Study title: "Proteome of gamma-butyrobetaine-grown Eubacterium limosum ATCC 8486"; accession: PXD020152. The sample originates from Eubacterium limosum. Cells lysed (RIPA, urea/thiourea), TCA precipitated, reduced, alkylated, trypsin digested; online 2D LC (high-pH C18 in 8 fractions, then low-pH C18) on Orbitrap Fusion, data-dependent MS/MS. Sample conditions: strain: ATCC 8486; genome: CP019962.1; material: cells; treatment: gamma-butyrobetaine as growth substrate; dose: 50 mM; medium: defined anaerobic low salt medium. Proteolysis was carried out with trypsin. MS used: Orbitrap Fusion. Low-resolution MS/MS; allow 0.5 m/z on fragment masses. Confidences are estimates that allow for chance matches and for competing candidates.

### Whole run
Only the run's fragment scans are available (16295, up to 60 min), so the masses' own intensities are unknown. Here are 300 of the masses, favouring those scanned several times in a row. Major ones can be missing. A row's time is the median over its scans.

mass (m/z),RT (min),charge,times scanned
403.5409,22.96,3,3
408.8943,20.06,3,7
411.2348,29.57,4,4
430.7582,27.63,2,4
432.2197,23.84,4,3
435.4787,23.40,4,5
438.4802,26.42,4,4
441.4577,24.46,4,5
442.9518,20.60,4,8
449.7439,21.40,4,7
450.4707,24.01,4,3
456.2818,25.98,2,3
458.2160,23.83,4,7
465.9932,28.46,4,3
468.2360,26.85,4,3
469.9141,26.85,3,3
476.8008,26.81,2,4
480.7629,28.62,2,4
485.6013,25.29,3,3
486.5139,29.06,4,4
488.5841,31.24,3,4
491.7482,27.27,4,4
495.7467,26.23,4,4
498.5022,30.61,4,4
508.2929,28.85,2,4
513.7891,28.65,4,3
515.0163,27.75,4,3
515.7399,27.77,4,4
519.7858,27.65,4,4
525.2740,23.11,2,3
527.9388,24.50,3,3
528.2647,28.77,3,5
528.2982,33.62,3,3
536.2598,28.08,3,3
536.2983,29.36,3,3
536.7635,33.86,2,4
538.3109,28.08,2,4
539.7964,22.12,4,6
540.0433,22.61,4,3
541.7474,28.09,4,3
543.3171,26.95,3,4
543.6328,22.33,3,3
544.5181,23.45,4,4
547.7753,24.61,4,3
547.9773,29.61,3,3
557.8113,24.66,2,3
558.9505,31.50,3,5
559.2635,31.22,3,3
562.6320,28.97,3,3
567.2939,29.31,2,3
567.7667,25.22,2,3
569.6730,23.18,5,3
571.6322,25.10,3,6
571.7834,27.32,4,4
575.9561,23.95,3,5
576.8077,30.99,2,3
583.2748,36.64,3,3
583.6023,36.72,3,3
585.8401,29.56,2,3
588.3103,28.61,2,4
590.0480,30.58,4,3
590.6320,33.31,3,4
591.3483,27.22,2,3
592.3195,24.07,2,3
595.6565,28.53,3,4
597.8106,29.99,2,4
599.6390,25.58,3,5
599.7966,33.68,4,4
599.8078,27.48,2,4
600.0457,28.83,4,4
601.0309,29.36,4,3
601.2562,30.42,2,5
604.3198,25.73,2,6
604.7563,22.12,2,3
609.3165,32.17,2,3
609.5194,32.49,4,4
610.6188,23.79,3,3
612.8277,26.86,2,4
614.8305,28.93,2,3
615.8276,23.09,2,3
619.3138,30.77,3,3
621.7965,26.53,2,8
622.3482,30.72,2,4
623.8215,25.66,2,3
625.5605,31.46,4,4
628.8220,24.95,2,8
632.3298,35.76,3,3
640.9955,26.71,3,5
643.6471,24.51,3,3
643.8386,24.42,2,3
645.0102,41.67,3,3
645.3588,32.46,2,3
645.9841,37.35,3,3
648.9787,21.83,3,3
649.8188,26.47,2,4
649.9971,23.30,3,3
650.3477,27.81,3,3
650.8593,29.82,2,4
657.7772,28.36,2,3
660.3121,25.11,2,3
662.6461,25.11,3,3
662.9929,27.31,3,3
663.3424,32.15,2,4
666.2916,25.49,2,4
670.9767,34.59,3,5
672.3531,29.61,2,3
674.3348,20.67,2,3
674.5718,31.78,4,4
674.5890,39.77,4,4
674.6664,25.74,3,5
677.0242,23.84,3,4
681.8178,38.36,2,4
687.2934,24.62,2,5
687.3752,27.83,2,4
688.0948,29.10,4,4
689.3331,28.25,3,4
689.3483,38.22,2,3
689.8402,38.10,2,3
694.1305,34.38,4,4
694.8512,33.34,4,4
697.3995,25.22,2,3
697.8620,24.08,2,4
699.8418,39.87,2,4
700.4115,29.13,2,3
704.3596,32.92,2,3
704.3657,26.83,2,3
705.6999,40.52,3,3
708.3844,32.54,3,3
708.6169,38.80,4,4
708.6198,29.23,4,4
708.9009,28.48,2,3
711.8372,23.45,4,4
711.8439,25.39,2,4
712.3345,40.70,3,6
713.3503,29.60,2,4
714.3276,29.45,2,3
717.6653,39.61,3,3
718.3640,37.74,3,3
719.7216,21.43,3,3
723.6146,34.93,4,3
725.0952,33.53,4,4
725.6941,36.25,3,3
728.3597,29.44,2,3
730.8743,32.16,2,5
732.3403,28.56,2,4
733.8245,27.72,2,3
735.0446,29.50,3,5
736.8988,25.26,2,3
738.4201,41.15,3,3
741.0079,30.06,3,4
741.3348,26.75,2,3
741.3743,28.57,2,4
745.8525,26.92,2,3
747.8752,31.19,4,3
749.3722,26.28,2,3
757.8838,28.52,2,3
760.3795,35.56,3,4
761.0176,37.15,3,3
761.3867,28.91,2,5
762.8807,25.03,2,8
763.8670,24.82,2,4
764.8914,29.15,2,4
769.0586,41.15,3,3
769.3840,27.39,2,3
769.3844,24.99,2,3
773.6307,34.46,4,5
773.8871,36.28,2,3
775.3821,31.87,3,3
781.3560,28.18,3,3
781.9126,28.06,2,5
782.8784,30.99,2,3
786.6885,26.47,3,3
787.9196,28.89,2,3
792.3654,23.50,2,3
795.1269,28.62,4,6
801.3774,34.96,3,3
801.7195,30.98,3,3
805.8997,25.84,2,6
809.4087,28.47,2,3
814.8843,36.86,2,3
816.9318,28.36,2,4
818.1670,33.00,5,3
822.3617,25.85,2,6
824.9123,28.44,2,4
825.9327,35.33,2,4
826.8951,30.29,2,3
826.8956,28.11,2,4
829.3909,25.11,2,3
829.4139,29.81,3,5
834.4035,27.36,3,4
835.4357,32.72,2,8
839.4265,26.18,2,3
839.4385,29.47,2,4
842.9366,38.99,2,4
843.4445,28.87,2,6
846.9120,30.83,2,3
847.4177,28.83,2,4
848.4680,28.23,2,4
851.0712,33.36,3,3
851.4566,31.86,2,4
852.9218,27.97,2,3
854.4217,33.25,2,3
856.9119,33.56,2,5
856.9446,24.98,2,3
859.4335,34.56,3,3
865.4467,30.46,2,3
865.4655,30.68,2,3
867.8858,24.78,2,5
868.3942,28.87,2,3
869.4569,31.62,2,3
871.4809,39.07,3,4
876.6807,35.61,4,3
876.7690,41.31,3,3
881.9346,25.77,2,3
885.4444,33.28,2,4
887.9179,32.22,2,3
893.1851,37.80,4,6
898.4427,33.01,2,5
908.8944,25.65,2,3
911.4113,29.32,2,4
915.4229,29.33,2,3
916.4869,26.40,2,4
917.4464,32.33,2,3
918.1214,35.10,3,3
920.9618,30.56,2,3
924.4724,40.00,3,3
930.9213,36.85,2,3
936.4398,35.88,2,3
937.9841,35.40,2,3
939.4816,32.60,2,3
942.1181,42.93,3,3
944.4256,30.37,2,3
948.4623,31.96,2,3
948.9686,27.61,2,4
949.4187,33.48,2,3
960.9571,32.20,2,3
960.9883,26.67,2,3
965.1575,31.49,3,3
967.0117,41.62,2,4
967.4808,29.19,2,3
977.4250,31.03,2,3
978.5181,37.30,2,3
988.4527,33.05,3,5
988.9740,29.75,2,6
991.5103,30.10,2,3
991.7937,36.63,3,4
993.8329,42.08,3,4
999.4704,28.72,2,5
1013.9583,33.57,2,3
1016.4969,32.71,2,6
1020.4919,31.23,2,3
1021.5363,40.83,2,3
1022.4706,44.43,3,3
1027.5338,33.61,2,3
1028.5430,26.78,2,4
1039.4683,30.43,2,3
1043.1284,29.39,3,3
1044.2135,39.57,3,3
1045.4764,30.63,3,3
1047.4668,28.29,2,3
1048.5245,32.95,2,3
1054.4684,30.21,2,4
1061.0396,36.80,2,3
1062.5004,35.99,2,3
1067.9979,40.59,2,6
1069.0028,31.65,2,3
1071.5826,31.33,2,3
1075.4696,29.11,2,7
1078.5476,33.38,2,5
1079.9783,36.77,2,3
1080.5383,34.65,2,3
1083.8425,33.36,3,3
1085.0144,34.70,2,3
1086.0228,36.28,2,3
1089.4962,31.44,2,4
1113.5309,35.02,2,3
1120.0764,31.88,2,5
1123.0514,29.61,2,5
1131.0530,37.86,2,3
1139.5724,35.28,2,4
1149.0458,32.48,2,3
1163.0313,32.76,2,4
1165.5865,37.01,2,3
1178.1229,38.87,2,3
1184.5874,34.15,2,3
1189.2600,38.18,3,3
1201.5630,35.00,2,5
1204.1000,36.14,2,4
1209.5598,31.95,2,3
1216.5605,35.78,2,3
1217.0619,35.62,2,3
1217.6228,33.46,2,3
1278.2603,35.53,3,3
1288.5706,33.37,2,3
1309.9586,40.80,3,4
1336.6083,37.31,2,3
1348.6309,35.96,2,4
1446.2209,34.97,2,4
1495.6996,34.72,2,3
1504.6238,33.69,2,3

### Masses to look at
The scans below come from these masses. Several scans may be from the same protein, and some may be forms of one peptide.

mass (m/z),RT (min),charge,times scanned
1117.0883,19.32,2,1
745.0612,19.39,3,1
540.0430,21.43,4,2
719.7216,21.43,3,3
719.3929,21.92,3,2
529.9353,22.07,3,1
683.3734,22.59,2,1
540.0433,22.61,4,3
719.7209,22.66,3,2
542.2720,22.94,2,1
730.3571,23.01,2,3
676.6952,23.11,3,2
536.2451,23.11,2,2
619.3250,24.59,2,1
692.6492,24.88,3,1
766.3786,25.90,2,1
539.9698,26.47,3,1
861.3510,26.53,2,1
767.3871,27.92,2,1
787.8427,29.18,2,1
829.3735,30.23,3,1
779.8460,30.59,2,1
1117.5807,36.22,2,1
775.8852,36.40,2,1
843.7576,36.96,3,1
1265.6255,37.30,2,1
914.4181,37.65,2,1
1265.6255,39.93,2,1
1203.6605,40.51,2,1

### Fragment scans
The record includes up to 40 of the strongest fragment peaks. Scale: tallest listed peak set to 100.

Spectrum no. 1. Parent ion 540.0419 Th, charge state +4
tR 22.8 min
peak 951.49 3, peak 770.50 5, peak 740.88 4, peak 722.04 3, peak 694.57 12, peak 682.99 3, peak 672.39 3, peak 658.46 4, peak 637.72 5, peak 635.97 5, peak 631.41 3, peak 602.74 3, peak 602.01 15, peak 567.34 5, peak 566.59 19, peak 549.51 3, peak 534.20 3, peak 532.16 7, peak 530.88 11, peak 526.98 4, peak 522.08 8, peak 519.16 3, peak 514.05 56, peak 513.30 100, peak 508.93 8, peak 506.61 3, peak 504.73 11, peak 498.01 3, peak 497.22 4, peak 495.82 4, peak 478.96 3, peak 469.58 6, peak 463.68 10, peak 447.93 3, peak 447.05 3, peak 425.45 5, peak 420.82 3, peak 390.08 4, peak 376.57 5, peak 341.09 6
Peptide call: KAAILNSANAAAAN(deam)TTAKPETK, probability 25% or KAAILN(deam)SANAAAANTTAKPETK, probability 20% or KAAILNSAN(deam)AAAANTTAKPETK, probability 5%
From: Cell division protein FtsZ (ftsZ, A0AAC9QXG7), if the peptide is right
Marked peaks, assuming the first:
| m/z | ion |
|---|---|
| 513.30 | b11++ |
| 566.59 | y11++ |
| 602.01 | y12++ or y5 |
| 694.57 | y14++ |
| 504.73 | b11-NH3++ or b11-H2O++ |
| 463.68 | y14+++ |
| 497.22 | b5 |

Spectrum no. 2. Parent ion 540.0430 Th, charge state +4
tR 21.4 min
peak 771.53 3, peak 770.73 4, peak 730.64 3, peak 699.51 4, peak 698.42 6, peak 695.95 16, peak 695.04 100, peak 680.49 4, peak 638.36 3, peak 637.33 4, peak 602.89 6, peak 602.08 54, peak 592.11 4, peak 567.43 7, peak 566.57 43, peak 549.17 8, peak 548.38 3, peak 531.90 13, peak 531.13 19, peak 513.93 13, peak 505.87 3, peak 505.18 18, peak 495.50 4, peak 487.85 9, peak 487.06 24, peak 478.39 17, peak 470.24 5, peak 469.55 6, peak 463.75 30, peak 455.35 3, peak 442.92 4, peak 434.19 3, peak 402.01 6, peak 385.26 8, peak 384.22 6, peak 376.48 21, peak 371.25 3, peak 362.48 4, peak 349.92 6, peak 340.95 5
Peptide call: KAAILNSAN(deam)AAAANTTAKPETK, probability 80% or KAAILN(deam)SANAAAANTTAKPETK, probability 5%
From: Cell division protein FtsZ (ftsZ, A0AAC9QXG7)
Marked peaks, assuming the first:
| m/z | ion |
|---|---|
| 695.04 | y14++ |
| 602.08 | y12++ or y5 |
| 566.57 | y11++ |
| 463.75 | y14+++ |
| 531.13 | y10++ |
| 505.18 | b11-H2O++ or b11-NH3++ |
| 478.39 | b10++ |
| 513.93 | b11++ |
| 549.17 | b12++ |
| 698.42 | b7 |
| 384.22 | b4 |
| 699.51 | b7 M+1 |

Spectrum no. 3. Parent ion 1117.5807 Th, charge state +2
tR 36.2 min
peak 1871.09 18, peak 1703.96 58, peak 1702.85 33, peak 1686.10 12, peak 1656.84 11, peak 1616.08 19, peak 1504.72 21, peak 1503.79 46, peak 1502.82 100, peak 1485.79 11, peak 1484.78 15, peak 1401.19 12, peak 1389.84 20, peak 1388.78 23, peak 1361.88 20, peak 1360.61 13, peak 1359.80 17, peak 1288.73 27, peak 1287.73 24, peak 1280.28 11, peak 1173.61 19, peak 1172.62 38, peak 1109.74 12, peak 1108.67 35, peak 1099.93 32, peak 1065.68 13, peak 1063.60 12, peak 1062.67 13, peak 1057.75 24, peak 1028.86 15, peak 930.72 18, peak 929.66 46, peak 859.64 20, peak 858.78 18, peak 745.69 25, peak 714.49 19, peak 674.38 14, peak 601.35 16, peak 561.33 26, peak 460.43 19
Peptide call: GVDFISINTDN(deam)QALALTLAEK, probability 90% or GVDFISINTDNQ(deam)ALALTLAEK, probability 5%
From: Cell division protein FtsZ (ftsZ, A0AAC9QXG7)
Marked peaks, assuming the first:
| m/z | ion |
|---|---|
| 1502.82 | y14 |
| 929.66 | y9 |
| 1503.79 | y14 M+1 |
| 1172.62 | y11 |
| 1108.67 | prec-H2O++ |
| 1702.85 | y16 |
| 1288.73 | b12-NH3 |
| 561.33 | y5 |
| 745.69 | y7 |
| 1057.75 | y10 |
| 1287.73 | y12 |
| 1388.78 | y13 |
| 1389.84 | y13 M+1 |
| 1616.08 | y15 |
| 714.49 | b7-H2O |
| 460.43 | y4 |
| 1173.61 | y11 M+1 |
| 930.72 | y9 M+1 |
| 858.78 | y8 |
| 1871.09 | b18-NH3 |
| 1359.80 | b13-NH3 |
| 601.35 | b6-H2O |
| 1484.78 | y14-H2O |
| 674.38 | y6 |
| 1062.67 | b10 |
| 1360.61 | b13-NH3 M+1 |
| 1485.79 | y14-H2O M+1 |
| 1656.84 | b16-NH3 |

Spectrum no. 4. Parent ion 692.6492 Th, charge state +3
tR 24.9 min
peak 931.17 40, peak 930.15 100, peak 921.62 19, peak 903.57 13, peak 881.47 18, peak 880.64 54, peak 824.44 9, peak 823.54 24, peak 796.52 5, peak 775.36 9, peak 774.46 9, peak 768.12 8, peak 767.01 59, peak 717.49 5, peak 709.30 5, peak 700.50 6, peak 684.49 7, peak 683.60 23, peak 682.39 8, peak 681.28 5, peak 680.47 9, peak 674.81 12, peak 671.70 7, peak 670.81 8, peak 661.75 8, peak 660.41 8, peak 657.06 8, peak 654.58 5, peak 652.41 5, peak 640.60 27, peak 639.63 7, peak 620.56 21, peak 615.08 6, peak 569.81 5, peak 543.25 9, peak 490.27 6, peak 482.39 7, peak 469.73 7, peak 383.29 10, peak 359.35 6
Peptide call: SEVNIDEDHVYGPDTAGTR at M+1, probability 99%
From: HAD hydrolase-like protein (PTZ04_14340, A0ABT5UR48)
Marked peaks:
| m/z | ion |
|---|---|
| 930.15 | y17++ |
| 767.01 | y14++ |
| 880.64 | y16++ |
| 823.54 | y15++ |
| 620.56 | y6 or y17+++ |
| 543.25 | b5 |
| 774.46 | y8 |
| 670.81 | b12-H2O++ |
| 359.35 | y7++ |
| 717.49 | y7 |
| 569.81 | b10++ |
| 709.30 | y13++ |

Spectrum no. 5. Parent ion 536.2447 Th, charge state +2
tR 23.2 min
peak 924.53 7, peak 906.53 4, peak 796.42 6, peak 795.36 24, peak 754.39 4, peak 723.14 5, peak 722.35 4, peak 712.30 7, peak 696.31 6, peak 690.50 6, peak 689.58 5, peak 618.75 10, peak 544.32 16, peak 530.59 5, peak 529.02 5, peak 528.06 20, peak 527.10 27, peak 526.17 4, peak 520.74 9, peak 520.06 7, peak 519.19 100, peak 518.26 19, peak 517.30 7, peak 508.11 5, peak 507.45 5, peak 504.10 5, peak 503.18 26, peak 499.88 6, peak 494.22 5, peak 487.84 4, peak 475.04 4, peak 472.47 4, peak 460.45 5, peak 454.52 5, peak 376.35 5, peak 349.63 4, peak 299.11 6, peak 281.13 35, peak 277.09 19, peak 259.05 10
Peptide call: EETPAPAVEE, probability 99%
From: MFS transporter (B2M23_02250, A0AAC9QRQ8)
Marked peaks:
| m/z | ion |
|---|---|
| 527.10 | prec-H2O++ |
| 795.36 | b8 |
| 277.09 | y2 |
| 544.32 | y5 |
| 259.05 | b2 |
| 712.30 | y7 |
| 696.31 | b7 |
| 796.42 | b8 M+1 |
| 526.17 | y5-H2O |
| 906.53 | b9-H2O |

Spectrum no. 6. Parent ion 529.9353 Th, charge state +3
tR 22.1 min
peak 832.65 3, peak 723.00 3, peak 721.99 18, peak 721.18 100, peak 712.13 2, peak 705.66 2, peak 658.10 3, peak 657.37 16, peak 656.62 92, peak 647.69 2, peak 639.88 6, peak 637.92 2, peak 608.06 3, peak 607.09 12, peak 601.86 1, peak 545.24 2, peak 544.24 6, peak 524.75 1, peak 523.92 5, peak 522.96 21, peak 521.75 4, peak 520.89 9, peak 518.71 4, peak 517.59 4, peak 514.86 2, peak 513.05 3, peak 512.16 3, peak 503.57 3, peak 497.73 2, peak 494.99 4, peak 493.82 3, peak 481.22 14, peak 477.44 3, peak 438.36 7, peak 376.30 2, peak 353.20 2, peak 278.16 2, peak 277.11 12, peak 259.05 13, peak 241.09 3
Peptide call: KYPKEETPAPAVEE, probability 90%
From: MFS transporter (B2M23_02250, A0AAC9QRQ8)
Marked peaks:
| m/z | ion |
|---|---|
| 721.18 | b13++ |
| 656.62 | b12++ |
| 522.96 | b9++ |
| 481.22 | b13+++ |
| 259.05 | y2-H2O or b4++ |
| 277.11 | y2 |
| 607.09 | b11++ |
| 544.24 | y5 |
| 376.30 | y3 |
| 545.24 | y5 M+1 |

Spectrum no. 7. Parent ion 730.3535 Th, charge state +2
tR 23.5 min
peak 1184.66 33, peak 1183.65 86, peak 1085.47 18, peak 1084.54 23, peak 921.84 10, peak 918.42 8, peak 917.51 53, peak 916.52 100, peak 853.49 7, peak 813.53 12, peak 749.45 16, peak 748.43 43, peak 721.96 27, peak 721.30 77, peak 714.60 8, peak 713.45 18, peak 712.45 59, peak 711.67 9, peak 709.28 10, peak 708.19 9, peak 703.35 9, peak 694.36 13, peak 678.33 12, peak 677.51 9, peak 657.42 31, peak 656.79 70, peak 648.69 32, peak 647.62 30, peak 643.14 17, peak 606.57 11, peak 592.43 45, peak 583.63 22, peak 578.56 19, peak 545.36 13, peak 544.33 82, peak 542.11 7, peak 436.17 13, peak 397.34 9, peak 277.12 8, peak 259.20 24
Against scan 6, the neutral mass is about 128.09 Da lighter. Recurring here: scan 6's y2 and y5. Shifted by that mass, divided by the ion's charge: that scan's b12++ to 592.43 (b11++ here).
Peptide call: YPKEETPAPAVEE, probability 99%
From: MFS transporter (B2M23_02250, A0AAC9QRQ8)
Marked peaks:
| m/z | ion |
|---|---|
| 916.52 | b8 |
| 1183.65 | b11 |
| 544.33 | y5 |
| 721.30 | prec-H2O++ |
| 712.45 | y7 |
| 917.51 | b8 M+1 |
| 592.43 | b11++ |
| 748.43 | b6 |
| 1184.66 | b11 M+1 |
| 648.69 | y12++ |
| 259.20 | y2-H2O |
| 1084.54 | b10 |
| 713.45 | y7 M+1 |
| 1085.47 | b10 M+1 |
| 749.45 | b6 M+1 |
| 545.36 | y5 M+1 |
| 694.36 | y7-H2O |
| 813.53 | y8 |
| 277.12 | y2 |

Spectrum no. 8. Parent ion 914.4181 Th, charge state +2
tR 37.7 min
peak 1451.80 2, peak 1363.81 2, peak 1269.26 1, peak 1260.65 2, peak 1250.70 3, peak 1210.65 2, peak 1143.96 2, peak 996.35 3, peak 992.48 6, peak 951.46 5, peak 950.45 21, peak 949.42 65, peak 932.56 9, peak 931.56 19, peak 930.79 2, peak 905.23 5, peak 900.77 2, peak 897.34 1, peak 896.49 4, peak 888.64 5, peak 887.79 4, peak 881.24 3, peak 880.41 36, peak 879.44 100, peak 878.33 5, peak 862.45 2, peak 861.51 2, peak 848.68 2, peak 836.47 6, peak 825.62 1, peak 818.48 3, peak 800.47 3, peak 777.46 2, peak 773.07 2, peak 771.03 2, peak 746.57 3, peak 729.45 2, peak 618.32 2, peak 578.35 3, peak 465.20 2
Peptide call: TTSAAGEFAIPGFLSN(deam)ED, probability 80%
From: Cell division protein FtsZ (ftsZ, A0AAC9QXG7), if the peptide is right
Marked peaks:
| m/z | ion |
|---|---|
| 879.44 | y8 |
| 949.42 | b10 |
| 880.41 | y8 M+1 |
| 950.45 | b10 M+1 |
| 931.56 | b10-H2O |
| 932.56 | b10-H2O M+1 |
| 992.48 | y9 |
| 836.47 | b9 |
| 1250.70 | b13 |
| 818.48 | b9-H2O |
| 578.35 | y5 |
| 1363.81 | b14 |
| 862.45 | y8-NH3 |
| 1210.65 | y11 |
| 861.51 | y8-H2O |
| 618.32 | b7 |
| 465.20 | y4 |

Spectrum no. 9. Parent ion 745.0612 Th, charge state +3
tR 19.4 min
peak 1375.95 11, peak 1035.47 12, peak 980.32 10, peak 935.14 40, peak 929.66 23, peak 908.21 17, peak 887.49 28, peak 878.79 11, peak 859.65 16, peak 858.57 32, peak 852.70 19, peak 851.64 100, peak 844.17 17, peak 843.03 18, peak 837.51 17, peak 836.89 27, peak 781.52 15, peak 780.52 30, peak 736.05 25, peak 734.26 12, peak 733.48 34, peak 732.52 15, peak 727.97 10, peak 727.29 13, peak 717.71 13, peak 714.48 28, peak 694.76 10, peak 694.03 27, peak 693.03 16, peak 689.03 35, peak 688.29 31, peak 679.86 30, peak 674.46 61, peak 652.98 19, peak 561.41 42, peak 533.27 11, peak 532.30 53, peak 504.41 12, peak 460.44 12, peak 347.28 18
Against scan 3, this peptide measures about 0.99 Da lighter. Shared peaks include that scan's y4, y5, y6, y8 and y9.
Peptide call: GVDFISINTDNQALALTLAEK, probability 99%
From: Cell division protein FtsZ (ftsZ, A0AAC9QXG7)
Marked peaks:
| m/z | ion |
|---|---|
| 851.64 | y16++ |
| 674.46 | y6 |
| 532.30 | b5 |
| 561.41 | y5 |
| 935.14 | b18-H2O++ |
| 858.57 | y8 |
| 688.29 | b13++ |
| 780.52 | b15++ |
| 887.49 | b17++ |
| 714.48 | b7-H2O |
| 836.89 | b16++ |
| 736.05 | b14-H2O++ |
| 929.66 | y9 |
| 652.98 | b12++ |
| 347.28 | y3 |
| 908.21 | y17++ |
| 859.65 | y8 M+1 |
| 732.52 | b7 |
| 460.44 | y4 |
| 878.79 | b17-H2O++ |
| 533.27 | b5 M+1 |
| 694.76 | y13++ |

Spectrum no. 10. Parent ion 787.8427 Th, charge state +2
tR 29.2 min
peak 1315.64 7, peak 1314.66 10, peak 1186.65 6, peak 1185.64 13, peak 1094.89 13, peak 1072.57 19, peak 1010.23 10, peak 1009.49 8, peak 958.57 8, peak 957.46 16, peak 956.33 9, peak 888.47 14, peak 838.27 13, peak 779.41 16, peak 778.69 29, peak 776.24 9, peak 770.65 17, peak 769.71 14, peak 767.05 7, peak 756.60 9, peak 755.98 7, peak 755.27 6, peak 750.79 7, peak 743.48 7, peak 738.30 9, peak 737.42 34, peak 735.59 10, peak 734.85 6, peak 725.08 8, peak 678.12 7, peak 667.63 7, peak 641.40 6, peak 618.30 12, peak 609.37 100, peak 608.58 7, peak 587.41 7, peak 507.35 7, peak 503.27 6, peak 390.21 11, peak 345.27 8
Peptide call: M(ox)IELDGYN(deam)DNFAR, probability 80% or M(ox)IELDGYNDN(deam)FAR, probability 15%
From: Cell division protein FtsZ (ftsZ, A0AAC9QXG7)
Marked peaks, assuming the first:
| m/z | ion |
|---|---|
| 737.42 | y6 |
| 778.69 | prec-H2O++ |
| 1072.57 | y9 |
| 957.46 | y8 |
| 1185.64 | y10 |
| 618.30 | b5 |
| 390.21 | b3 |
| 1314.66 | y11 |
| 738.30 | y6 M+1 |
| 958.57 | y8 M+1 |
| 507.35 | y4 |
| 1315.64 | y11 M+1 |
| 1186.65 | y10 M+1 |
| 503.27 | b4 |

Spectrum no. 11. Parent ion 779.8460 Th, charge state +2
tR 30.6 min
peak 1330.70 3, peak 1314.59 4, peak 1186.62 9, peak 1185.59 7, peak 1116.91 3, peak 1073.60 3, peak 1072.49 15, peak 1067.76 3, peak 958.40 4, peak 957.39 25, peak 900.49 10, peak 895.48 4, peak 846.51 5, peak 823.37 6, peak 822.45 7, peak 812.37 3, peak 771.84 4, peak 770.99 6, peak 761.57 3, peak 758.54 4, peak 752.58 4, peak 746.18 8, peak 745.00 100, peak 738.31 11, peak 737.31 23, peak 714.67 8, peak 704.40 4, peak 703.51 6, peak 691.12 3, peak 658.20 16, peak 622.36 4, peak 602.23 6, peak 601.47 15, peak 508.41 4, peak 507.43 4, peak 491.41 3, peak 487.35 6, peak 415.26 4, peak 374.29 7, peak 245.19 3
Peptide call: MIELDGYN(deam)DNFAR, probability 75% or MIELDGYNDN(deam)FAR, probability 20%
From: Cell division protein FtsZ (ftsZ, A0AAC9QXG7)
Marked peaks, assuming the first:
| m/z | ion |
|---|---|
| 957.39 | y8 |
| 737.31 | y6 |
| 658.20 | y11++ |
| 1072.49 | y9 |
| 738.31 | y6 M+1 |
| 900.49 | y7 |
| 1185.59 | y10 |
| 374.29 | b3 |
| 822.45 | b7 |
| 770.99 | prec-H2O++ |
| 487.35 | b4 |
| 622.36 | y5 |
| 958.40 | y8 M+1 |
| 1314.59 | y11 |
| 507.43 | y4 |
| 1073.60 | y9 M+1 |
| 245.19 | b2 |

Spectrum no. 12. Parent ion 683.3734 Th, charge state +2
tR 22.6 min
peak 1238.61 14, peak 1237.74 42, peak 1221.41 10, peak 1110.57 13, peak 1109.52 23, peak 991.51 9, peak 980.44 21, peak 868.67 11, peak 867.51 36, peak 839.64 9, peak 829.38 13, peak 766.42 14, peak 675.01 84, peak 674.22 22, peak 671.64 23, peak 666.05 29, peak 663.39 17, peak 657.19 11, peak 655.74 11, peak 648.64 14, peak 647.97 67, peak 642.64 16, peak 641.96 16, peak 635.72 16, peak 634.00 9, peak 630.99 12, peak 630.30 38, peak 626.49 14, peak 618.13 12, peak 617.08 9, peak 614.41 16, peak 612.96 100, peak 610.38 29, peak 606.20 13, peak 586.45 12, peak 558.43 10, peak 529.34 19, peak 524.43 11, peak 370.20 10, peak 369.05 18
Peptide call: KQEITYQQLSK, probability 99%
From: MFS transporter (B2M23_02250, A0AAC9QRQ8)
Marked peaks:
| m/z | ion |
|---|---|
| 1237.74 | y10 |
| 867.51 | y7 |
| 610.38 | b10++ or y10-H2O++ |
| 1109.52 | y9 |
| 674.22 | prec-H2O++ |
| 980.44 | y8 |
| 369.05 | b3-NH3 |
| 1238.61 | y10 M+1 |
| 766.42 | y6 |
| 1110.57 | y9 M+1 |
| 868.67 | y7 M+1 |

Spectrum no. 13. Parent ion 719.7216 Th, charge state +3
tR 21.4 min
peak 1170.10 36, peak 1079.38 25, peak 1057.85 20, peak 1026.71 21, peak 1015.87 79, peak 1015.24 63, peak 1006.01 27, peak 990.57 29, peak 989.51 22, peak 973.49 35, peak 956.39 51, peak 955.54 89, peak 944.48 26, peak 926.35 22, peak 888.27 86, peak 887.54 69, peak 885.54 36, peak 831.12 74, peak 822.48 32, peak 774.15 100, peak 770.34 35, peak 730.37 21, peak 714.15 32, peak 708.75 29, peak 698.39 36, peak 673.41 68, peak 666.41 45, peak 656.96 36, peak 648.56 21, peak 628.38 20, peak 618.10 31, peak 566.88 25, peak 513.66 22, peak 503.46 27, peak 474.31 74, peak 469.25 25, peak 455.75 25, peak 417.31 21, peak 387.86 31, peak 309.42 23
Peptide call: KAAILNSANAAAAN(deam)TTAKPETK, probability 60% or KAAILNSAN(deam)AAAANTTAKPETK, probability 20% or KAAILN(deam)SANAAAANTTAKPETK, probability 5%
From: Cell division protein FtsZ (ftsZ, A0AAC9QXG7)
Marked peaks, assuming the first:
| m/z | ion |
|---|---|
| 774.15 | y16++ |
| 955.54 | b20++ |
| 831.12 | y17++ |
| 474.31 | y4 |
| 887.54 | y18++ |
| 673.41 | y6 |
| 1015.24 | y21++ |
| 698.39 | b7 |
| 387.86 | y7++ |
| 990.57 | y9 |
| 1006.01 | b21++ or y21-H2O++ |
| 944.48 | y19++ |
| 566.88 | y11++ |
| 513.66 | b11++ |
| 730.37 | y15++ |

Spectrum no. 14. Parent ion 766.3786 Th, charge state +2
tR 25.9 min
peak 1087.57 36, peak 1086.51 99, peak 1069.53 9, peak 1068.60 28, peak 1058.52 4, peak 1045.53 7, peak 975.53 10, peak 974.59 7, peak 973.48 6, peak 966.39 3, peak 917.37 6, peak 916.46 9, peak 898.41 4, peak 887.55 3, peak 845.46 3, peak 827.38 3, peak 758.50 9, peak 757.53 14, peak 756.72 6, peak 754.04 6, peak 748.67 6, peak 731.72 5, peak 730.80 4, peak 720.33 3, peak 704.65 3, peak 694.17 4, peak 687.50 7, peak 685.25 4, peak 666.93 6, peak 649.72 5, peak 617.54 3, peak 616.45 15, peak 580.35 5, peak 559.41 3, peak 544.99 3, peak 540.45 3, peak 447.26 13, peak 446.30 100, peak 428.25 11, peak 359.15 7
Peptide call: EDEIASEAAGIPTTK, probability 99%
From: Branched-chain amino acid ABC transporter permease (B2M23_08750, A0AAC9QTV7)
Marked peaks:
| m/z | ion |
|---|---|
| 446.30 | y4 |
| 1086.51 | b11 |
| 1087.57 | b11 M+1 |
| 1068.60 | b11-H2O |
| 616.45 | y6 |
| 757.53 | prec-H2O++ |
| 447.26 | y4 M+1 |
| 428.25 | y4-H2O |
| 916.46 | b9 |
| 1069.53 | b11-H2O M+1 |
| 758.50 | y8 |
| 974.59 | y10 |
| 1045.53 | y11 |
| 687.50 | y7 |
| 917.37 | b9 M+1 |
| 973.48 | b10 |
| 898.41 | b9-H2O |
| 1058.52 | a11 |
| 559.41 | y5 |
| 845.46 | b8 |
| 617.54 | y6 M+1 |
| 887.55 | y9 |
| 827.38 | b8-H2O |

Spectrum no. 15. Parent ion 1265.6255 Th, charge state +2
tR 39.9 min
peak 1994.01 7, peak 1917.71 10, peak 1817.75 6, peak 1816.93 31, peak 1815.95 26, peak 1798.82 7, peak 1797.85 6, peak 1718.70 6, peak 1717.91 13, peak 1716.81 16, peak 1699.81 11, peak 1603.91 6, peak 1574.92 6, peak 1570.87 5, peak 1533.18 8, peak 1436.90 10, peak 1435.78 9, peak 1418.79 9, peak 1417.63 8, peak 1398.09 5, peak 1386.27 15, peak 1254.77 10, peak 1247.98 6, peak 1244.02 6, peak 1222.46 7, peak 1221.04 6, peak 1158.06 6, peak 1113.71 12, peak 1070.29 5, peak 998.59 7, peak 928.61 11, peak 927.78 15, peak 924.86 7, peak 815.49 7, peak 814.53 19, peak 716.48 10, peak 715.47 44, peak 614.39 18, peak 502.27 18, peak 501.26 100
Peptide call: NAQIASDFLQDN(deam)VDALVTIPNDR, probability 55% or NAQIASDFLQ(deam)DNVDALVTIPNDR, probability 20% or N(deam)AQIASDFLQDNVDALVTIPNDR, probability 10%
From: Cell division protein FtsZ (ftsZ, A0AAC9QXG7)
Marked peaks, assuming the first:
| m/z | ion |
|---|---|
| 501.26 | y4 |
| 715.47 | y6 |
| 1816.93 | b17 M+1 |
| 1815.95 | b17 |
| 814.53 | y7 |
| 614.39 | y5 |
| 502.27 | y4 M+1 |
| 1716.81 | b16 |
| 927.78 | y8 |
| 1717.91 | b16 M+1 |
| 1113.71 | y10 |
| 928.61 | y8 M+1 |
| 1699.81 | b16-NH3 |
| 716.48 | y6 M+1 |
| 1417.63 | b13 |
| 815.49 | y7 M+1 |
| 1798.82 | b17-NH3 |
| 998.59 | y9 |
| 1603.91 | b15 |
| 1797.85 | b17-H2O |
| 1570.87 | y14 |

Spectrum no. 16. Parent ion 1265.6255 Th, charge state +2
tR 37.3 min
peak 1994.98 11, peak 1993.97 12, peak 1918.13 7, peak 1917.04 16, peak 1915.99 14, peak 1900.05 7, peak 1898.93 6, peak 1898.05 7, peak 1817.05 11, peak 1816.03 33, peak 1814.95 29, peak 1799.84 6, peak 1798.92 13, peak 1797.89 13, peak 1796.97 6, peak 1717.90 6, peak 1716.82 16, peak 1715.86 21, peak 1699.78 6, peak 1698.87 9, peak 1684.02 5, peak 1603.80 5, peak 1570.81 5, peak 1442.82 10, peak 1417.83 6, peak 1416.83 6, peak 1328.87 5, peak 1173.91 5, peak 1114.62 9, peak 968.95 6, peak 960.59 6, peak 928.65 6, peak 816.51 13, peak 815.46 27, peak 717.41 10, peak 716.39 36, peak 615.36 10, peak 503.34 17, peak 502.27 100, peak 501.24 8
Peptide call: NAQIASDFLQDNVDALVTIPN(deam)DR, probability 85%
From: Cell division protein FtsZ (ftsZ, A0AAC9QXG7)
Marked peaks:
| m/z | ion |
|---|---|
| 502.27 | y4 |
| 716.39 | y6 |
| 1816.03 | b17 M+1 |
| 1814.95 | b17 |
| 815.46 | y7 |
| 1715.86 | b16 |
| 503.34 | y4 M+1 |
| 1917.04 | b18 M+1 |
| 1716.82 | b16 M+1 |
| 1915.99 | b18 |
| 1797.89 | b17-NH3 |
| 1798.92 | b17-NH3 M+1 |
| 816.51 | y7 M+1 |
| 717.41 | y6 M+1 |
| 615.36 | y5 |
| 1442.82 | y13 |
| 1698.87 | b16-NH3 |
| 1114.62 | y10 |
| 1898.05 | b18-H2O |
| 1796.97 | b17-H2O |
| 928.65 | y8 |
| 1699.78 | b16-NH3 M+1 |
| 1416.83 | b13 |
| 1417.83 | b13 M+1 |
| 960.59 | b9 |
| 1570.81 | y14 |
| 1684.02 | y15 |

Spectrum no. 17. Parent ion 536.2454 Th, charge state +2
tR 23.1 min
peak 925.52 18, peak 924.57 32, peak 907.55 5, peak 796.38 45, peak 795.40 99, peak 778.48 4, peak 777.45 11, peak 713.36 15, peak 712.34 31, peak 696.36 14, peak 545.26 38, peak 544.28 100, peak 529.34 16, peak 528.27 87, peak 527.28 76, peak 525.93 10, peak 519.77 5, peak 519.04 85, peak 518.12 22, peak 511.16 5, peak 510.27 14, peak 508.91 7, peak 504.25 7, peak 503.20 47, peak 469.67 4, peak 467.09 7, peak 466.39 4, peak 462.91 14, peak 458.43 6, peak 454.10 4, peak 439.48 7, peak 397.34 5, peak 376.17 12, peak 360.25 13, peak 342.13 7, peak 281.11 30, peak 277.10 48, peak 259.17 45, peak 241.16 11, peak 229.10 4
The same precursor as scan 5 and at about the same time. Shared peaks include scan 5's b2, b7, b8, y2, y5 and y7.
Peptide call: EETPAPAVEE, probability 99%
From: MFS transporter (B2M23_02250, A0AAC9QRQ8)
Marked peaks:
| m/z | ion |
|---|---|
| 544.28 | y5 |
| 795.40 | b8 |
| 528.27 | b5 |
| 527.28 | prec-H2O++ |
| 277.10 | y2 |
| 796.38 | b8 M+1 |
| 259.17 | b2 |
| 545.26 | y5 M+1 |
| 924.57 | b9 |
| 712.34 | y7 |
| 925.52 | b9 M+1 |
| 529.34 | b5 M+1 |
| 713.36 | y7 M+1 |
| 696.36 | b7 |
| 510.27 | b5-H2O |
| 360.25 | b3 |
| 376.17 | y3 |
| 777.45 | b8-H2O |
| 241.16 | b2-H2O |
| 342.13 | b3-H2O |
| 511.16 | b5-H2O M+1 |
| 778.48 | b8-H2O M+1 |

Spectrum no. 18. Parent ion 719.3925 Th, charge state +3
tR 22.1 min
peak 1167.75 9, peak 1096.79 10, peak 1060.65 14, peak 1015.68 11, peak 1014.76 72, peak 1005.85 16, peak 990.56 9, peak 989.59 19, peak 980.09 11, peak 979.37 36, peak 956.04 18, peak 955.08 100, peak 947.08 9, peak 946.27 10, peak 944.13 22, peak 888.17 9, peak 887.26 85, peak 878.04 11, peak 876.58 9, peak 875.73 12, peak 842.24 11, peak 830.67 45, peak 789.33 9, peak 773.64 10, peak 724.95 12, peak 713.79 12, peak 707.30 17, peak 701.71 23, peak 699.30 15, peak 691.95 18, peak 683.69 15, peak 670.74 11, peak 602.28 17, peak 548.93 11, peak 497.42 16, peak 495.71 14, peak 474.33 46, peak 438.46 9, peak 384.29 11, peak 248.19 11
Peptide call: KAAILNSANAAAANTTAKPETK, probability 99%
From: Cell division protein FtsZ (ftsZ, A0AAC9QXG7)
Marked peaks:
| m/z | ion |
|---|---|
| 955.08 | b20++ |
| 887.26 | y18++ |
| 1014.76 | y21++ |
| 474.33 | y4 |
| 830.67 | y17++ |
| 979.37 | y20++ |
| 989.59 | y9 |
| 691.95 | b15++ |
| 602.28 | y5 or y12++ |
| 1005.85 | b21++ or y21-H2O++ |
| 497.42 | b5 |
| 1060.65 | y10 |
| 713.79 | prec-H2O+++ |
| 384.29 | b4 |
| 548.93 | b12++ |
| 248.19 | y2 |
| 842.24 | b18++ |
| 878.04 | y18-H2O++ |
| 773.64 | y16++ |
| 1096.79 | b12 |
| 946.27 | b20-H2O++ |
| 438.46 | y8++ |
| 1167.75 | b13 |
| 990.56 | y9 M+1 |

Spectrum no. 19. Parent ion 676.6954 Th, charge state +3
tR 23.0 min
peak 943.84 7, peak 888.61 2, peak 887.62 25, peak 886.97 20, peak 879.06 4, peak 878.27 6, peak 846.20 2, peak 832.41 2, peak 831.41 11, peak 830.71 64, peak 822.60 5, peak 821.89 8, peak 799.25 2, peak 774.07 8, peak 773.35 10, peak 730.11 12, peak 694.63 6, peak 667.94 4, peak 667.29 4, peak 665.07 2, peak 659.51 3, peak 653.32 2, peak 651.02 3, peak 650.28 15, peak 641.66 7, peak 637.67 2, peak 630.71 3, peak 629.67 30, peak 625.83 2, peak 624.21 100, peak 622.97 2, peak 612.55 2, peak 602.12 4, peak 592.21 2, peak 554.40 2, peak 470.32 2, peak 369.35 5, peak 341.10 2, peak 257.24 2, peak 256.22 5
Relative to scan 18, the neutral mass is about 128.09 Da lighter. The peaks in common include that scan's y16++, y17++ and y18++. Moved by the same mass: scan 18's b4 to 256.22 (b3 here), b5 to 369.35 (b4 here).
Peptide call: AAILNSANAAAANTTAKPETK, probability 90%
From: Cell division protein FtsZ (ftsZ, A0AAC9QXG7)
Marked peaks:
| m/z | ion |
|---|---|
| 830.71 | y17++ |
| 629.67 | y19+++ |
| 886.97 | y18++ |
| 730.11 | y15++ |
| 773.35 | y16++ |
| 943.84 | y19++ |
| 641.66 | b7 |
| 694.63 | y14++ |
| 369.35 | b4 |
| 256.22 | b3 |
| 602.12 | y12++ |

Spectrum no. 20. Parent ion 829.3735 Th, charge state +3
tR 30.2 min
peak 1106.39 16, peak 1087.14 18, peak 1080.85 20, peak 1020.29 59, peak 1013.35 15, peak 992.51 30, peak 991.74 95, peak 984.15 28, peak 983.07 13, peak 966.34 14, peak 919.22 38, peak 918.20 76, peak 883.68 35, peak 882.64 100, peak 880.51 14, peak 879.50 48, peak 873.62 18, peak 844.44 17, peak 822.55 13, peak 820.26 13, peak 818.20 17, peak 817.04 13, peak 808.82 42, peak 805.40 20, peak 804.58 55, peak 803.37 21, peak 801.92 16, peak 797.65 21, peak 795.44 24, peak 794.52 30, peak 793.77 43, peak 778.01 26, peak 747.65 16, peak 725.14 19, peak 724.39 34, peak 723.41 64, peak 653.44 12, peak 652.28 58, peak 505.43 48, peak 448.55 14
Peptide call: YYDIEGAHAC(cam)GIDAAGVAFGN(deam)GTR, probability 90%
From: HAD hydrolase-like protein (PTZ04_14340, A0ABT5UR48)
Marked peaks:
| m/z | ion |
|---|---|
| 882.64 | b17++ |
| 991.74 | b19++ |
| 918.20 | b18++ |
| 723.41 | y7 |
| 1020.29 | b20++ |
| 652.28 | y6 |
| 804.58 | b15++ |
| 505.43 | y5 |
| 879.50 | y9 |
| 724.39 | y7 M+1 |
| 1080.85 | y22++ |
| 873.62 | y18++ or b17-H2O++ |
| 1106.39 | b22++ |
| 966.34 | y20++ |
| 880.51 | y9 M+1 |
| 822.55 | y8 |
| 653.44 | y6 M+1 |

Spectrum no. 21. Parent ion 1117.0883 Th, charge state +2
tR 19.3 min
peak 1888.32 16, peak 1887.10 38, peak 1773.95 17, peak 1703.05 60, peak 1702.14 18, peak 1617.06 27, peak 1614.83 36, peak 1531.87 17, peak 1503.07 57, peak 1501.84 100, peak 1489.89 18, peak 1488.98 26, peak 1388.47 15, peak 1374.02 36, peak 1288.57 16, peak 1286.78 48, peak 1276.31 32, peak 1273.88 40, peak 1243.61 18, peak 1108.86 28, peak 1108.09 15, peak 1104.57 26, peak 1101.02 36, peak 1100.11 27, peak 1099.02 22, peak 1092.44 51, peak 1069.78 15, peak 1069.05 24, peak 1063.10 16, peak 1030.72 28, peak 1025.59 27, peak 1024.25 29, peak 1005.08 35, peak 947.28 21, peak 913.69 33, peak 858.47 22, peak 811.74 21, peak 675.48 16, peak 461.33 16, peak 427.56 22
Peptide call: GVDFISINTDNQALALTLAEK, probability 90%
From: Cell division protein FtsZ (ftsZ, A0AAC9QXG7)
Marked peaks:
| m/z | ion |
|---|---|
| 1501.84 | y14 |
| 1286.78 | y12 |
| 1887.10 | b18 |
| 1614.83 | y15 |
| 1488.98 | b14 |
| 858.47 | y8 |
| 947.28 | b9 |
| 1702.14 | y16 |
| 1489.89 | b14 M+1 |
| 1531.87 | a15 |
| 1773.95 | b17 |
| 1108.09 | prec-H2O++ |

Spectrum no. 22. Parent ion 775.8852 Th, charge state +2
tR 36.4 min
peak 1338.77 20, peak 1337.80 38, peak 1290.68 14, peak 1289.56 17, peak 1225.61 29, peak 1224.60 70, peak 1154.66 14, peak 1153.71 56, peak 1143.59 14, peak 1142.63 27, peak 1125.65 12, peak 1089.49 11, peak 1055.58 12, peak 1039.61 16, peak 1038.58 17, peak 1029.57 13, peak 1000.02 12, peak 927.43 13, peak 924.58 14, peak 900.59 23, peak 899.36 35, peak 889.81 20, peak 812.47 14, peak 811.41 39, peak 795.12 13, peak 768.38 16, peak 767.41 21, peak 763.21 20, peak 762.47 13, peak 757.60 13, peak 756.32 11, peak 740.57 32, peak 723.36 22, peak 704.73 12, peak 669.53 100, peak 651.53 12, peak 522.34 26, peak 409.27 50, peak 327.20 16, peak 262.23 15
Peptide call: unassigned

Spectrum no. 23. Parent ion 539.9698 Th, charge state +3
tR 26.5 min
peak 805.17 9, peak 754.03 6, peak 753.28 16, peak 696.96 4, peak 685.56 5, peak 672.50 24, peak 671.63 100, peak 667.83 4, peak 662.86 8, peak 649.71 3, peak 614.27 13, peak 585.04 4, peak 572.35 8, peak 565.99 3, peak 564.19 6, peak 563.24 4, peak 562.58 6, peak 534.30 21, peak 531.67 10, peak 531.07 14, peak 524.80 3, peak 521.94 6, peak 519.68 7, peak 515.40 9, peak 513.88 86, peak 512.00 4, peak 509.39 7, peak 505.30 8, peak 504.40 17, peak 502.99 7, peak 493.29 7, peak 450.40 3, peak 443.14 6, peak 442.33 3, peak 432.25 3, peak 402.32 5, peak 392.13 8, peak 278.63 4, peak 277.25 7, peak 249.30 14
Peptide call: IYDTSQKPIGILNR, probability 99%
From: GGDEF domain-containing protein (B2M23_12565, A0AAC9W3X0)
Marked peaks:
| m/z | ion |
|---|---|
| 671.63 | y12++ |
| 534.30 | prec-H2O+++ |
| 753.28 | y13++ |
| 249.30 | a2 |
| 614.27 | y11++ |
| 515.40 | y4 |
| 572.35 | y5 |
| 392.13 | b3 |
| 277.25 | b2 |
| 493.29 | b4 |
| 685.56 | y6 |
| 402.32 | y3 |

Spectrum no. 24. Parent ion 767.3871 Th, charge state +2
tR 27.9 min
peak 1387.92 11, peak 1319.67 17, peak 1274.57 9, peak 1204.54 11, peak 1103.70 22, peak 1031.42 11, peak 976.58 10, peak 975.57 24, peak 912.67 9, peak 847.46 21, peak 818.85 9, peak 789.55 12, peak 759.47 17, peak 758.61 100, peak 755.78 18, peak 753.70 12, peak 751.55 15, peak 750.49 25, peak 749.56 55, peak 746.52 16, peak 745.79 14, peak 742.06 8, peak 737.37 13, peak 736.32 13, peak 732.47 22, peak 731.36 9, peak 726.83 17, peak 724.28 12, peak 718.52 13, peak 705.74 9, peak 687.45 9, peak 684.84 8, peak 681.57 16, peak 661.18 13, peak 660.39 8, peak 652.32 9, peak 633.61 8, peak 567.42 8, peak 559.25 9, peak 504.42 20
Peptide call: ITDTGAQTLEDEIK, probability 99%
From: YhgE/Pip domain-containing protein (B2M23_17245, A0AAC9QWN9)
Marked peaks:
| m/z | ion |
|---|---|
| 758.61 | prec-H2O++ |
| 975.57 | y8 |
| 1103.70 | y10 |
| 847.46 | y7 |
| 504.42 | y4 |
| 1319.67 | y12 |
| 746.52 | y6 |
| 1204.54 | y11 |
| 976.58 | y8 M+1 |
| 1274.57 | b12 |
| 559.25 | b6 |
| 687.45 | b7 |
| 633.61 | y5 |
| 660.39 | y12++ |

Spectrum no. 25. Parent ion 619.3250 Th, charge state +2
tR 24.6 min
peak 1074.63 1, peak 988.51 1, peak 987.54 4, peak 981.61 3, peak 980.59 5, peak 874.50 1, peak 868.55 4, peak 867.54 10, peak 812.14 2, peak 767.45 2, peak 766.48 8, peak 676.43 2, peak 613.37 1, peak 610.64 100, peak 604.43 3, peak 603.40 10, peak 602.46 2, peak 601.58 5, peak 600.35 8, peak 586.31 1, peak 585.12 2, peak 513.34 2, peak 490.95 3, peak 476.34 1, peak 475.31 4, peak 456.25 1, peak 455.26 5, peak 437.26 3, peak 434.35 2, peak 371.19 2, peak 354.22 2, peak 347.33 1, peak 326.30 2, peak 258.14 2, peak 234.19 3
Against scan 12, this peptide measures about 128.10 Da lighter. The peaks in common include that scan's y6, y7 and y8.
Peptide call: QEITYQQLSK, probability 99%
From: MFS transporter (B2M23_02250, A0AAC9QRQ8)
Marked peaks:
| m/z | ion |
|---|---|
| 610.64 | prec-H2O++ |
| 867.54 | y7 |
| 603.40 | y5 |
| 766.48 | y6 |
| 455.26 | b4-NH3 |
| 980.59 | y8 |
| 868.55 | y7 M+1 |
| 475.31 | y4 |
| 987.54 | b8-NH3 |
| 490.95 | y8++ |
| 604.43 | y5 M+1 |
| 981.61 | y8 M+1 |
| 234.19 | y2 |
| 767.45 | y6 M+1 |
| 354.22 | b3-NH3 |
| 371.19 | b3 |
| 258.14 | b2 |
| 988.51 | b8-NH3 M+1 |
| 456.25 | b4-NH3 M+1 |
| 476.34 | y4 M+1 |

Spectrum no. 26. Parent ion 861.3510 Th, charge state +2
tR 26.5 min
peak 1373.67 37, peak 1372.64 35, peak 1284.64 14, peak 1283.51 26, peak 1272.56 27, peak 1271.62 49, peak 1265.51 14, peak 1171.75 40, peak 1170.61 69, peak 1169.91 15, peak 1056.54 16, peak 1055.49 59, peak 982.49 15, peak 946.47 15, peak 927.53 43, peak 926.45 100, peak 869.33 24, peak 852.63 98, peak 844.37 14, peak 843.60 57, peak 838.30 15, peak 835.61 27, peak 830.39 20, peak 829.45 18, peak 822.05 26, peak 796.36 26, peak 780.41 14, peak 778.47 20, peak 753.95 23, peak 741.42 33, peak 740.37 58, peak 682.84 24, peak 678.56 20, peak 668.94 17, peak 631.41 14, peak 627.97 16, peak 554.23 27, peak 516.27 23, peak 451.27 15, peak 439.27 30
Peptide call: YGETTDEGEWDYTR, probability 99%
From: CRISPR-associated helicase Cas3 (cas3, A0ABT5UU26)
Marked peaks:
| m/z | ion |
|---|---|
| 926.45 | y7 |
| 852.63 | prec-H2O++ |
| 1170.61 | y9 |
| 1055.49 | y8 |
| 740.37 | y5 |
| 1271.62 | y10 |
| 927.53 | y7 M+1 |
| 1171.75 | y9 M+1 |
| 1373.67 | y11 M+1 |
| 1372.64 | y11 |
| 741.42 | y5 M+1 |
| 439.27 | y3 |
| 1272.56 | y10 M+1 |
| 554.23 | y4 |
| 796.36 | b7 |
| 1283.51 | b11 |
| 869.33 | y6 |
| 1056.54 | y8 M+1 |
| 451.27 | b4 |
| 982.49 | b9 |
| 1265.51 | b11-H2O |
| 1284.64 | b11 M+1 |

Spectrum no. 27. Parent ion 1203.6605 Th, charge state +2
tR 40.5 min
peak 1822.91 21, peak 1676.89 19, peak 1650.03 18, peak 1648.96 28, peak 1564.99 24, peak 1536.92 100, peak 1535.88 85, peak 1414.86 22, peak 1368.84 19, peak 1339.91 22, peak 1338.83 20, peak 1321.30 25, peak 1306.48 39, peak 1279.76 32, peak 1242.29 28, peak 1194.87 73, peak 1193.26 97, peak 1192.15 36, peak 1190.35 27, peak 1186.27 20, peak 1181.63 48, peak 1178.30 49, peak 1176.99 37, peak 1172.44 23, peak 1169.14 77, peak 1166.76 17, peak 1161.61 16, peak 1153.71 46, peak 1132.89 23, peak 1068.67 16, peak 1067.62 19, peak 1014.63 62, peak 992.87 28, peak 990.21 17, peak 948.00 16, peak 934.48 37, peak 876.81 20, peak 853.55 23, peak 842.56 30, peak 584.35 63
Peptide call: DEAITEVLPVVLITAEEPGIAAR, probability 90%
From: Stage 0 sporulation protein A homolog (B2M23_10180, A0AAC9QU74)
Marked peaks:
| m/z | ion |
|---|---|
| 1535.88 | y15 |
| 1194.87 | prec-H2O++ |
| 584.35 | y6 |
| 1014.63 | y10 |
| 1279.76 | b12 |
| 842.56 | y8 |
| 1648.96 | y16 |
| 1564.99 | b15 |
| 853.55 | b8-H2O |
| 1339.91 | y13 |
| 1822.91 | b17 |
| 1067.62 | b10 |
| 1650.03 | y16 M+1 |
| 1166.76 | b11 |
| 1068.67 | b10 M+1 |

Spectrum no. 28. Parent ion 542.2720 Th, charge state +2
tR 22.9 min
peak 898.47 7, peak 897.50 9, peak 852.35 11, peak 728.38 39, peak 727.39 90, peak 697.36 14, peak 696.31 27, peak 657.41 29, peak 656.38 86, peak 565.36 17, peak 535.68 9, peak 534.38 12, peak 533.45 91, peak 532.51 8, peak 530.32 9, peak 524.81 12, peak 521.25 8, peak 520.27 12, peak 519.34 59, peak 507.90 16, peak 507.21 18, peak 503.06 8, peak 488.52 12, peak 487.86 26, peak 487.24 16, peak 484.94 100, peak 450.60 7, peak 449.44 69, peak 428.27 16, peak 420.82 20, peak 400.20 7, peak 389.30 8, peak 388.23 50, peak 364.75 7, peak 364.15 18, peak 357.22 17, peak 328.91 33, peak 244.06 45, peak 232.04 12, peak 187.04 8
Peptide call: DAGLAHMGVGR, probability 99%
From: Cell division protein FtsZ (ftsZ, A0AAC9QXG7)
Marked peaks:
| m/z | ion |
|---|---|
| 484.94 | y10++ |
| 533.45 | prec-H2O++ |
| 727.39 | y7 |
| 656.38 | y6 |
| 449.44 | y9++ |
| 519.34 | y5 |
| 388.23 | y4 |
| 244.06 | b3 |
| 728.38 | y7 M+1 |
| 328.91 | y6++ |
| 657.41 | y6 M+1 |
| 696.31 | b7 |
| 420.82 | y8++ |
| 364.15 | y7++ |
| 357.22 | b4 |
| 565.36 | b6 |
| 428.27 | b5 |
| 697.36 | b7 M+1 |
| 232.04 | y2 |
| 520.27 | y5 M+1 |
| 852.35 | b9 |
| 897.50 | y9 |
| 389.30 | y4 M+1 |
| 187.04 | b2 |
| 400.20 | a5 |

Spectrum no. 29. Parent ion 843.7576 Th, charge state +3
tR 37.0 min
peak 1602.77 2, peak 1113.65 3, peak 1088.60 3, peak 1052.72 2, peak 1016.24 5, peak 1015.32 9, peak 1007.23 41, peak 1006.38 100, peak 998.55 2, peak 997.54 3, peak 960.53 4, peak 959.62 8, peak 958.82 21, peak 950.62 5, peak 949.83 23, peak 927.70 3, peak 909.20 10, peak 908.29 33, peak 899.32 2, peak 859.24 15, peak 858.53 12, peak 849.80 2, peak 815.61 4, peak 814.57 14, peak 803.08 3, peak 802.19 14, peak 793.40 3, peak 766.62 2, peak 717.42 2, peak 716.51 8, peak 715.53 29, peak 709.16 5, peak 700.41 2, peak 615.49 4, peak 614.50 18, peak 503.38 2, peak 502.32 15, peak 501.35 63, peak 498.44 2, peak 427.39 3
Peptide call: NAQIASDFLQDNVDALVTIPNDR, probability 99%
From: Cell division protein FtsZ (ftsZ, A0AAC9QXG7)
Marked peaks:
| m/z | ion |
|---|---|
| 1006.38 | b19-H2O++ |
| 501.35 | y4 |
| 908.29 | b17++ |
| 715.53 | y6 |
| 949.83 | b18-H2O++ |
| 958.82 | b18++ |
| 614.50 | y5 |
| 502.32 | y4 M+1 |
| 802.19 | b15++ |
| 814.57 | y7 |
| 858.53 | b16++ |
| 1015.32 | b19++ |
| 716.51 | y6 M+1 |
| 709.16 | b13++ |
| 615.49 | y5 M+1 |
| 815.61 | y7 M+1 |
| 1113.65 | y10 |
| 1088.60 | b10 |
| 927.70 | y8 |
| 427.39 | b4 |
| 498.44 | b5 |
| 700.41 | b7 |
| 1602.77 | b15 |

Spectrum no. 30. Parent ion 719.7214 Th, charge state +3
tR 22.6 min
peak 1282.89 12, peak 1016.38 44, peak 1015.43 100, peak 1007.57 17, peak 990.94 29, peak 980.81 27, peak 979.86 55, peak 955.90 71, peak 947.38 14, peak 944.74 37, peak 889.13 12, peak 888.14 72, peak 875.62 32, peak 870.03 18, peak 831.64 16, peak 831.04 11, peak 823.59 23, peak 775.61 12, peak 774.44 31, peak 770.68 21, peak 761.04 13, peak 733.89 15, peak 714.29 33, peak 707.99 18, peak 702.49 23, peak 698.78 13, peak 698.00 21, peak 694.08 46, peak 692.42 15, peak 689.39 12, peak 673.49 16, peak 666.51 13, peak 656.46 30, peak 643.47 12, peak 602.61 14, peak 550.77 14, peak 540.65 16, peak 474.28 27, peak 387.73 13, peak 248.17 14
Compared with scan 18, the neutral mass is about 0.99 Da heavier. Recurring here: scan 18's b15++, y2, y4, y17++ and y20++.
Peptide call: KAAILNSANAAAAN(deam)TTAKPETK, probability 65% or KAAILN(deam)SANAAAANTTAKPETK, probability 20% or KAAILNSAN(deam)AAAANTTAKPETK, probability 10%
From: Cell division protein FtsZ (ftsZ, A0AAC9QXG7)
Marked peaks, assuming the first:
| m/z | ion |
|---|---|
| 1015.43 | y21++ |
| 955.90 | b20++ |
| 979.86 | y20++ |
| 875.62 | y8 |
| 774.44 | y7 |
| 656.46 | y6-NH3 |
| 474.28 | y4 |
| 1007.57 | b11-H2O |
| 673.49 | y6 |
| 733.89 | b16-H2O++ |
| 692.42 | b15++ |
| 248.17 | y2 |
| 602.61 | y12++ or y5 |
| 387.73 | y7++ |
| 1282.89 | b14 |
| 775.61 | y7 M+1 |
| 831.04 | y17++ |

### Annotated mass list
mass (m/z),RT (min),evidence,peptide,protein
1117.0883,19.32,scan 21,GVDFISINTDNQALALTLAEK,ftsZ
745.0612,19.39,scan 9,GVDFISINTDNQALALTLAEK,ftsZ
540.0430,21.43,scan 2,KAAILNSAN(deam)AAAANTTAKPETK (site uncertain),ftsZ
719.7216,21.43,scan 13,KAAILNSANAAAAN(deam)TTAKPETK (site uncertain),ftsZ
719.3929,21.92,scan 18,KAAILNSANAAAANTTAKPETK,ftsZ
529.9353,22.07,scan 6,KYPKEETPAPAVEE,MFS transporter (A0AAC9QRQ8)
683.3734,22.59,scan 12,KQEITYQQLSK,MFS transporter (A0AAC9QRQ8)
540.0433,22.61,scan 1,KAAILNSANAAAAN(deam)TTAKPETK (only a guess),"ftsZ, if the peptide is right"
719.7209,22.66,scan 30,KAAILNSANAAAAN(deam)TTAKPETK (site uncertain),ftsZ
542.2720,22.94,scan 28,DAGLAHMGVGR,ftsZ
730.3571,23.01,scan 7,YPKEETPAPAVEE,MFS transporter (A0AAC9QRQ8)
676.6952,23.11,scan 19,AAILNSANAAAANTTAKPETK,ftsZ
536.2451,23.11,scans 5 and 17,EETPAPAVEE,MFS transporter (A0AAC9QRQ8)
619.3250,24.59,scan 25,QEITYQQLSK,MFS transporter (A0AAC9QRQ8)
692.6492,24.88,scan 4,SEVNIDEDHVYGPDTAGTR at M+1,HAD hydrolase-like protein (A0ABT5UR48)
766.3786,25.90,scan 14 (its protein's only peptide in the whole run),EDEIASEAAGIPTTK,Branched-chain amino acid ABC transporter permease (A0AAC9QTV7) (rests on one peptide)
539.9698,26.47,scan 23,IYDTSQKPIGILNR,GGDEF domain-containing protein (A0AAC9W3X0)
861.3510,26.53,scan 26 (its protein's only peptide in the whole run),YGETTDEGEWDYTR,cas3 (rests on one peptide)
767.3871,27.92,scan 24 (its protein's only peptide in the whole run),ITDTGAQTLEDEIK,YhgE/Pip domain-containing protein (A0AAC9QWN9) (rests on one peptide)
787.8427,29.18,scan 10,M(ox)IELDGYN(deam)DNFAR (site uncertain),ftsZ
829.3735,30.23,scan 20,YYDIEGAHAC(cam)GIDAAGVAFGN(deam)GTR,HAD hydrolase-like protein (A0ABT5UR48)
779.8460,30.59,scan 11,MIELDGYN(deam)DNFAR (site uncertain),ftsZ
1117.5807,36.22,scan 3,GVDFISINTDN(deam)QALALTLAEK (site uncertain),ftsZ
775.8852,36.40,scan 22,no label,-
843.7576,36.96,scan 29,NAQIASDFLQDNVDALVTIPNDR,ftsZ
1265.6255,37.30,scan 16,NAQIASDFLQDNVDALVTIPN(deam)DR,ftsZ
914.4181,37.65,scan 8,TTSAAGEFAIPGFLSN(deam)ED (uncertain),"ftsZ, if the peptide is right"
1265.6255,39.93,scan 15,NAQIASDFLQDN(deam)VDALVTIPNDR (site uncertain),ftsZ
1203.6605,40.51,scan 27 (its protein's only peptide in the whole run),DEAITEVLPVVLITAEEPGIAAR,Stage 0 sporulation protein A homolog (A0AAC9QU74) (rests on one peptide)

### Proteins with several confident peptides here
- Scans 2, 3, 9, 10, 11, 13, 15, 16, 18, 19, 21, 28, 29 and 30: 6 peptides of Cell division protein FtsZ (ftsZ, A0AAC9QXG7). These scans cover residues 1-13, 37-57, 146-168, 220-230 and 325-346 of its 364 residues. Scans 1 and 8 may belong here too.
- Scans 4 and 20: 2 peptides of HAD hydrolase-like protein (PTZ04_14340, A0ABT5UR48). These scans cover residues 123-141 and 173-196 of its 220 residues.
- Scans 5, 6, 7, 12, 17 and 25: 5 peptides of MFS transporter (B2M23_02250, A0AAC9QRQ8). These scans cover residues 3-13 and 417-430 of its 430 residues.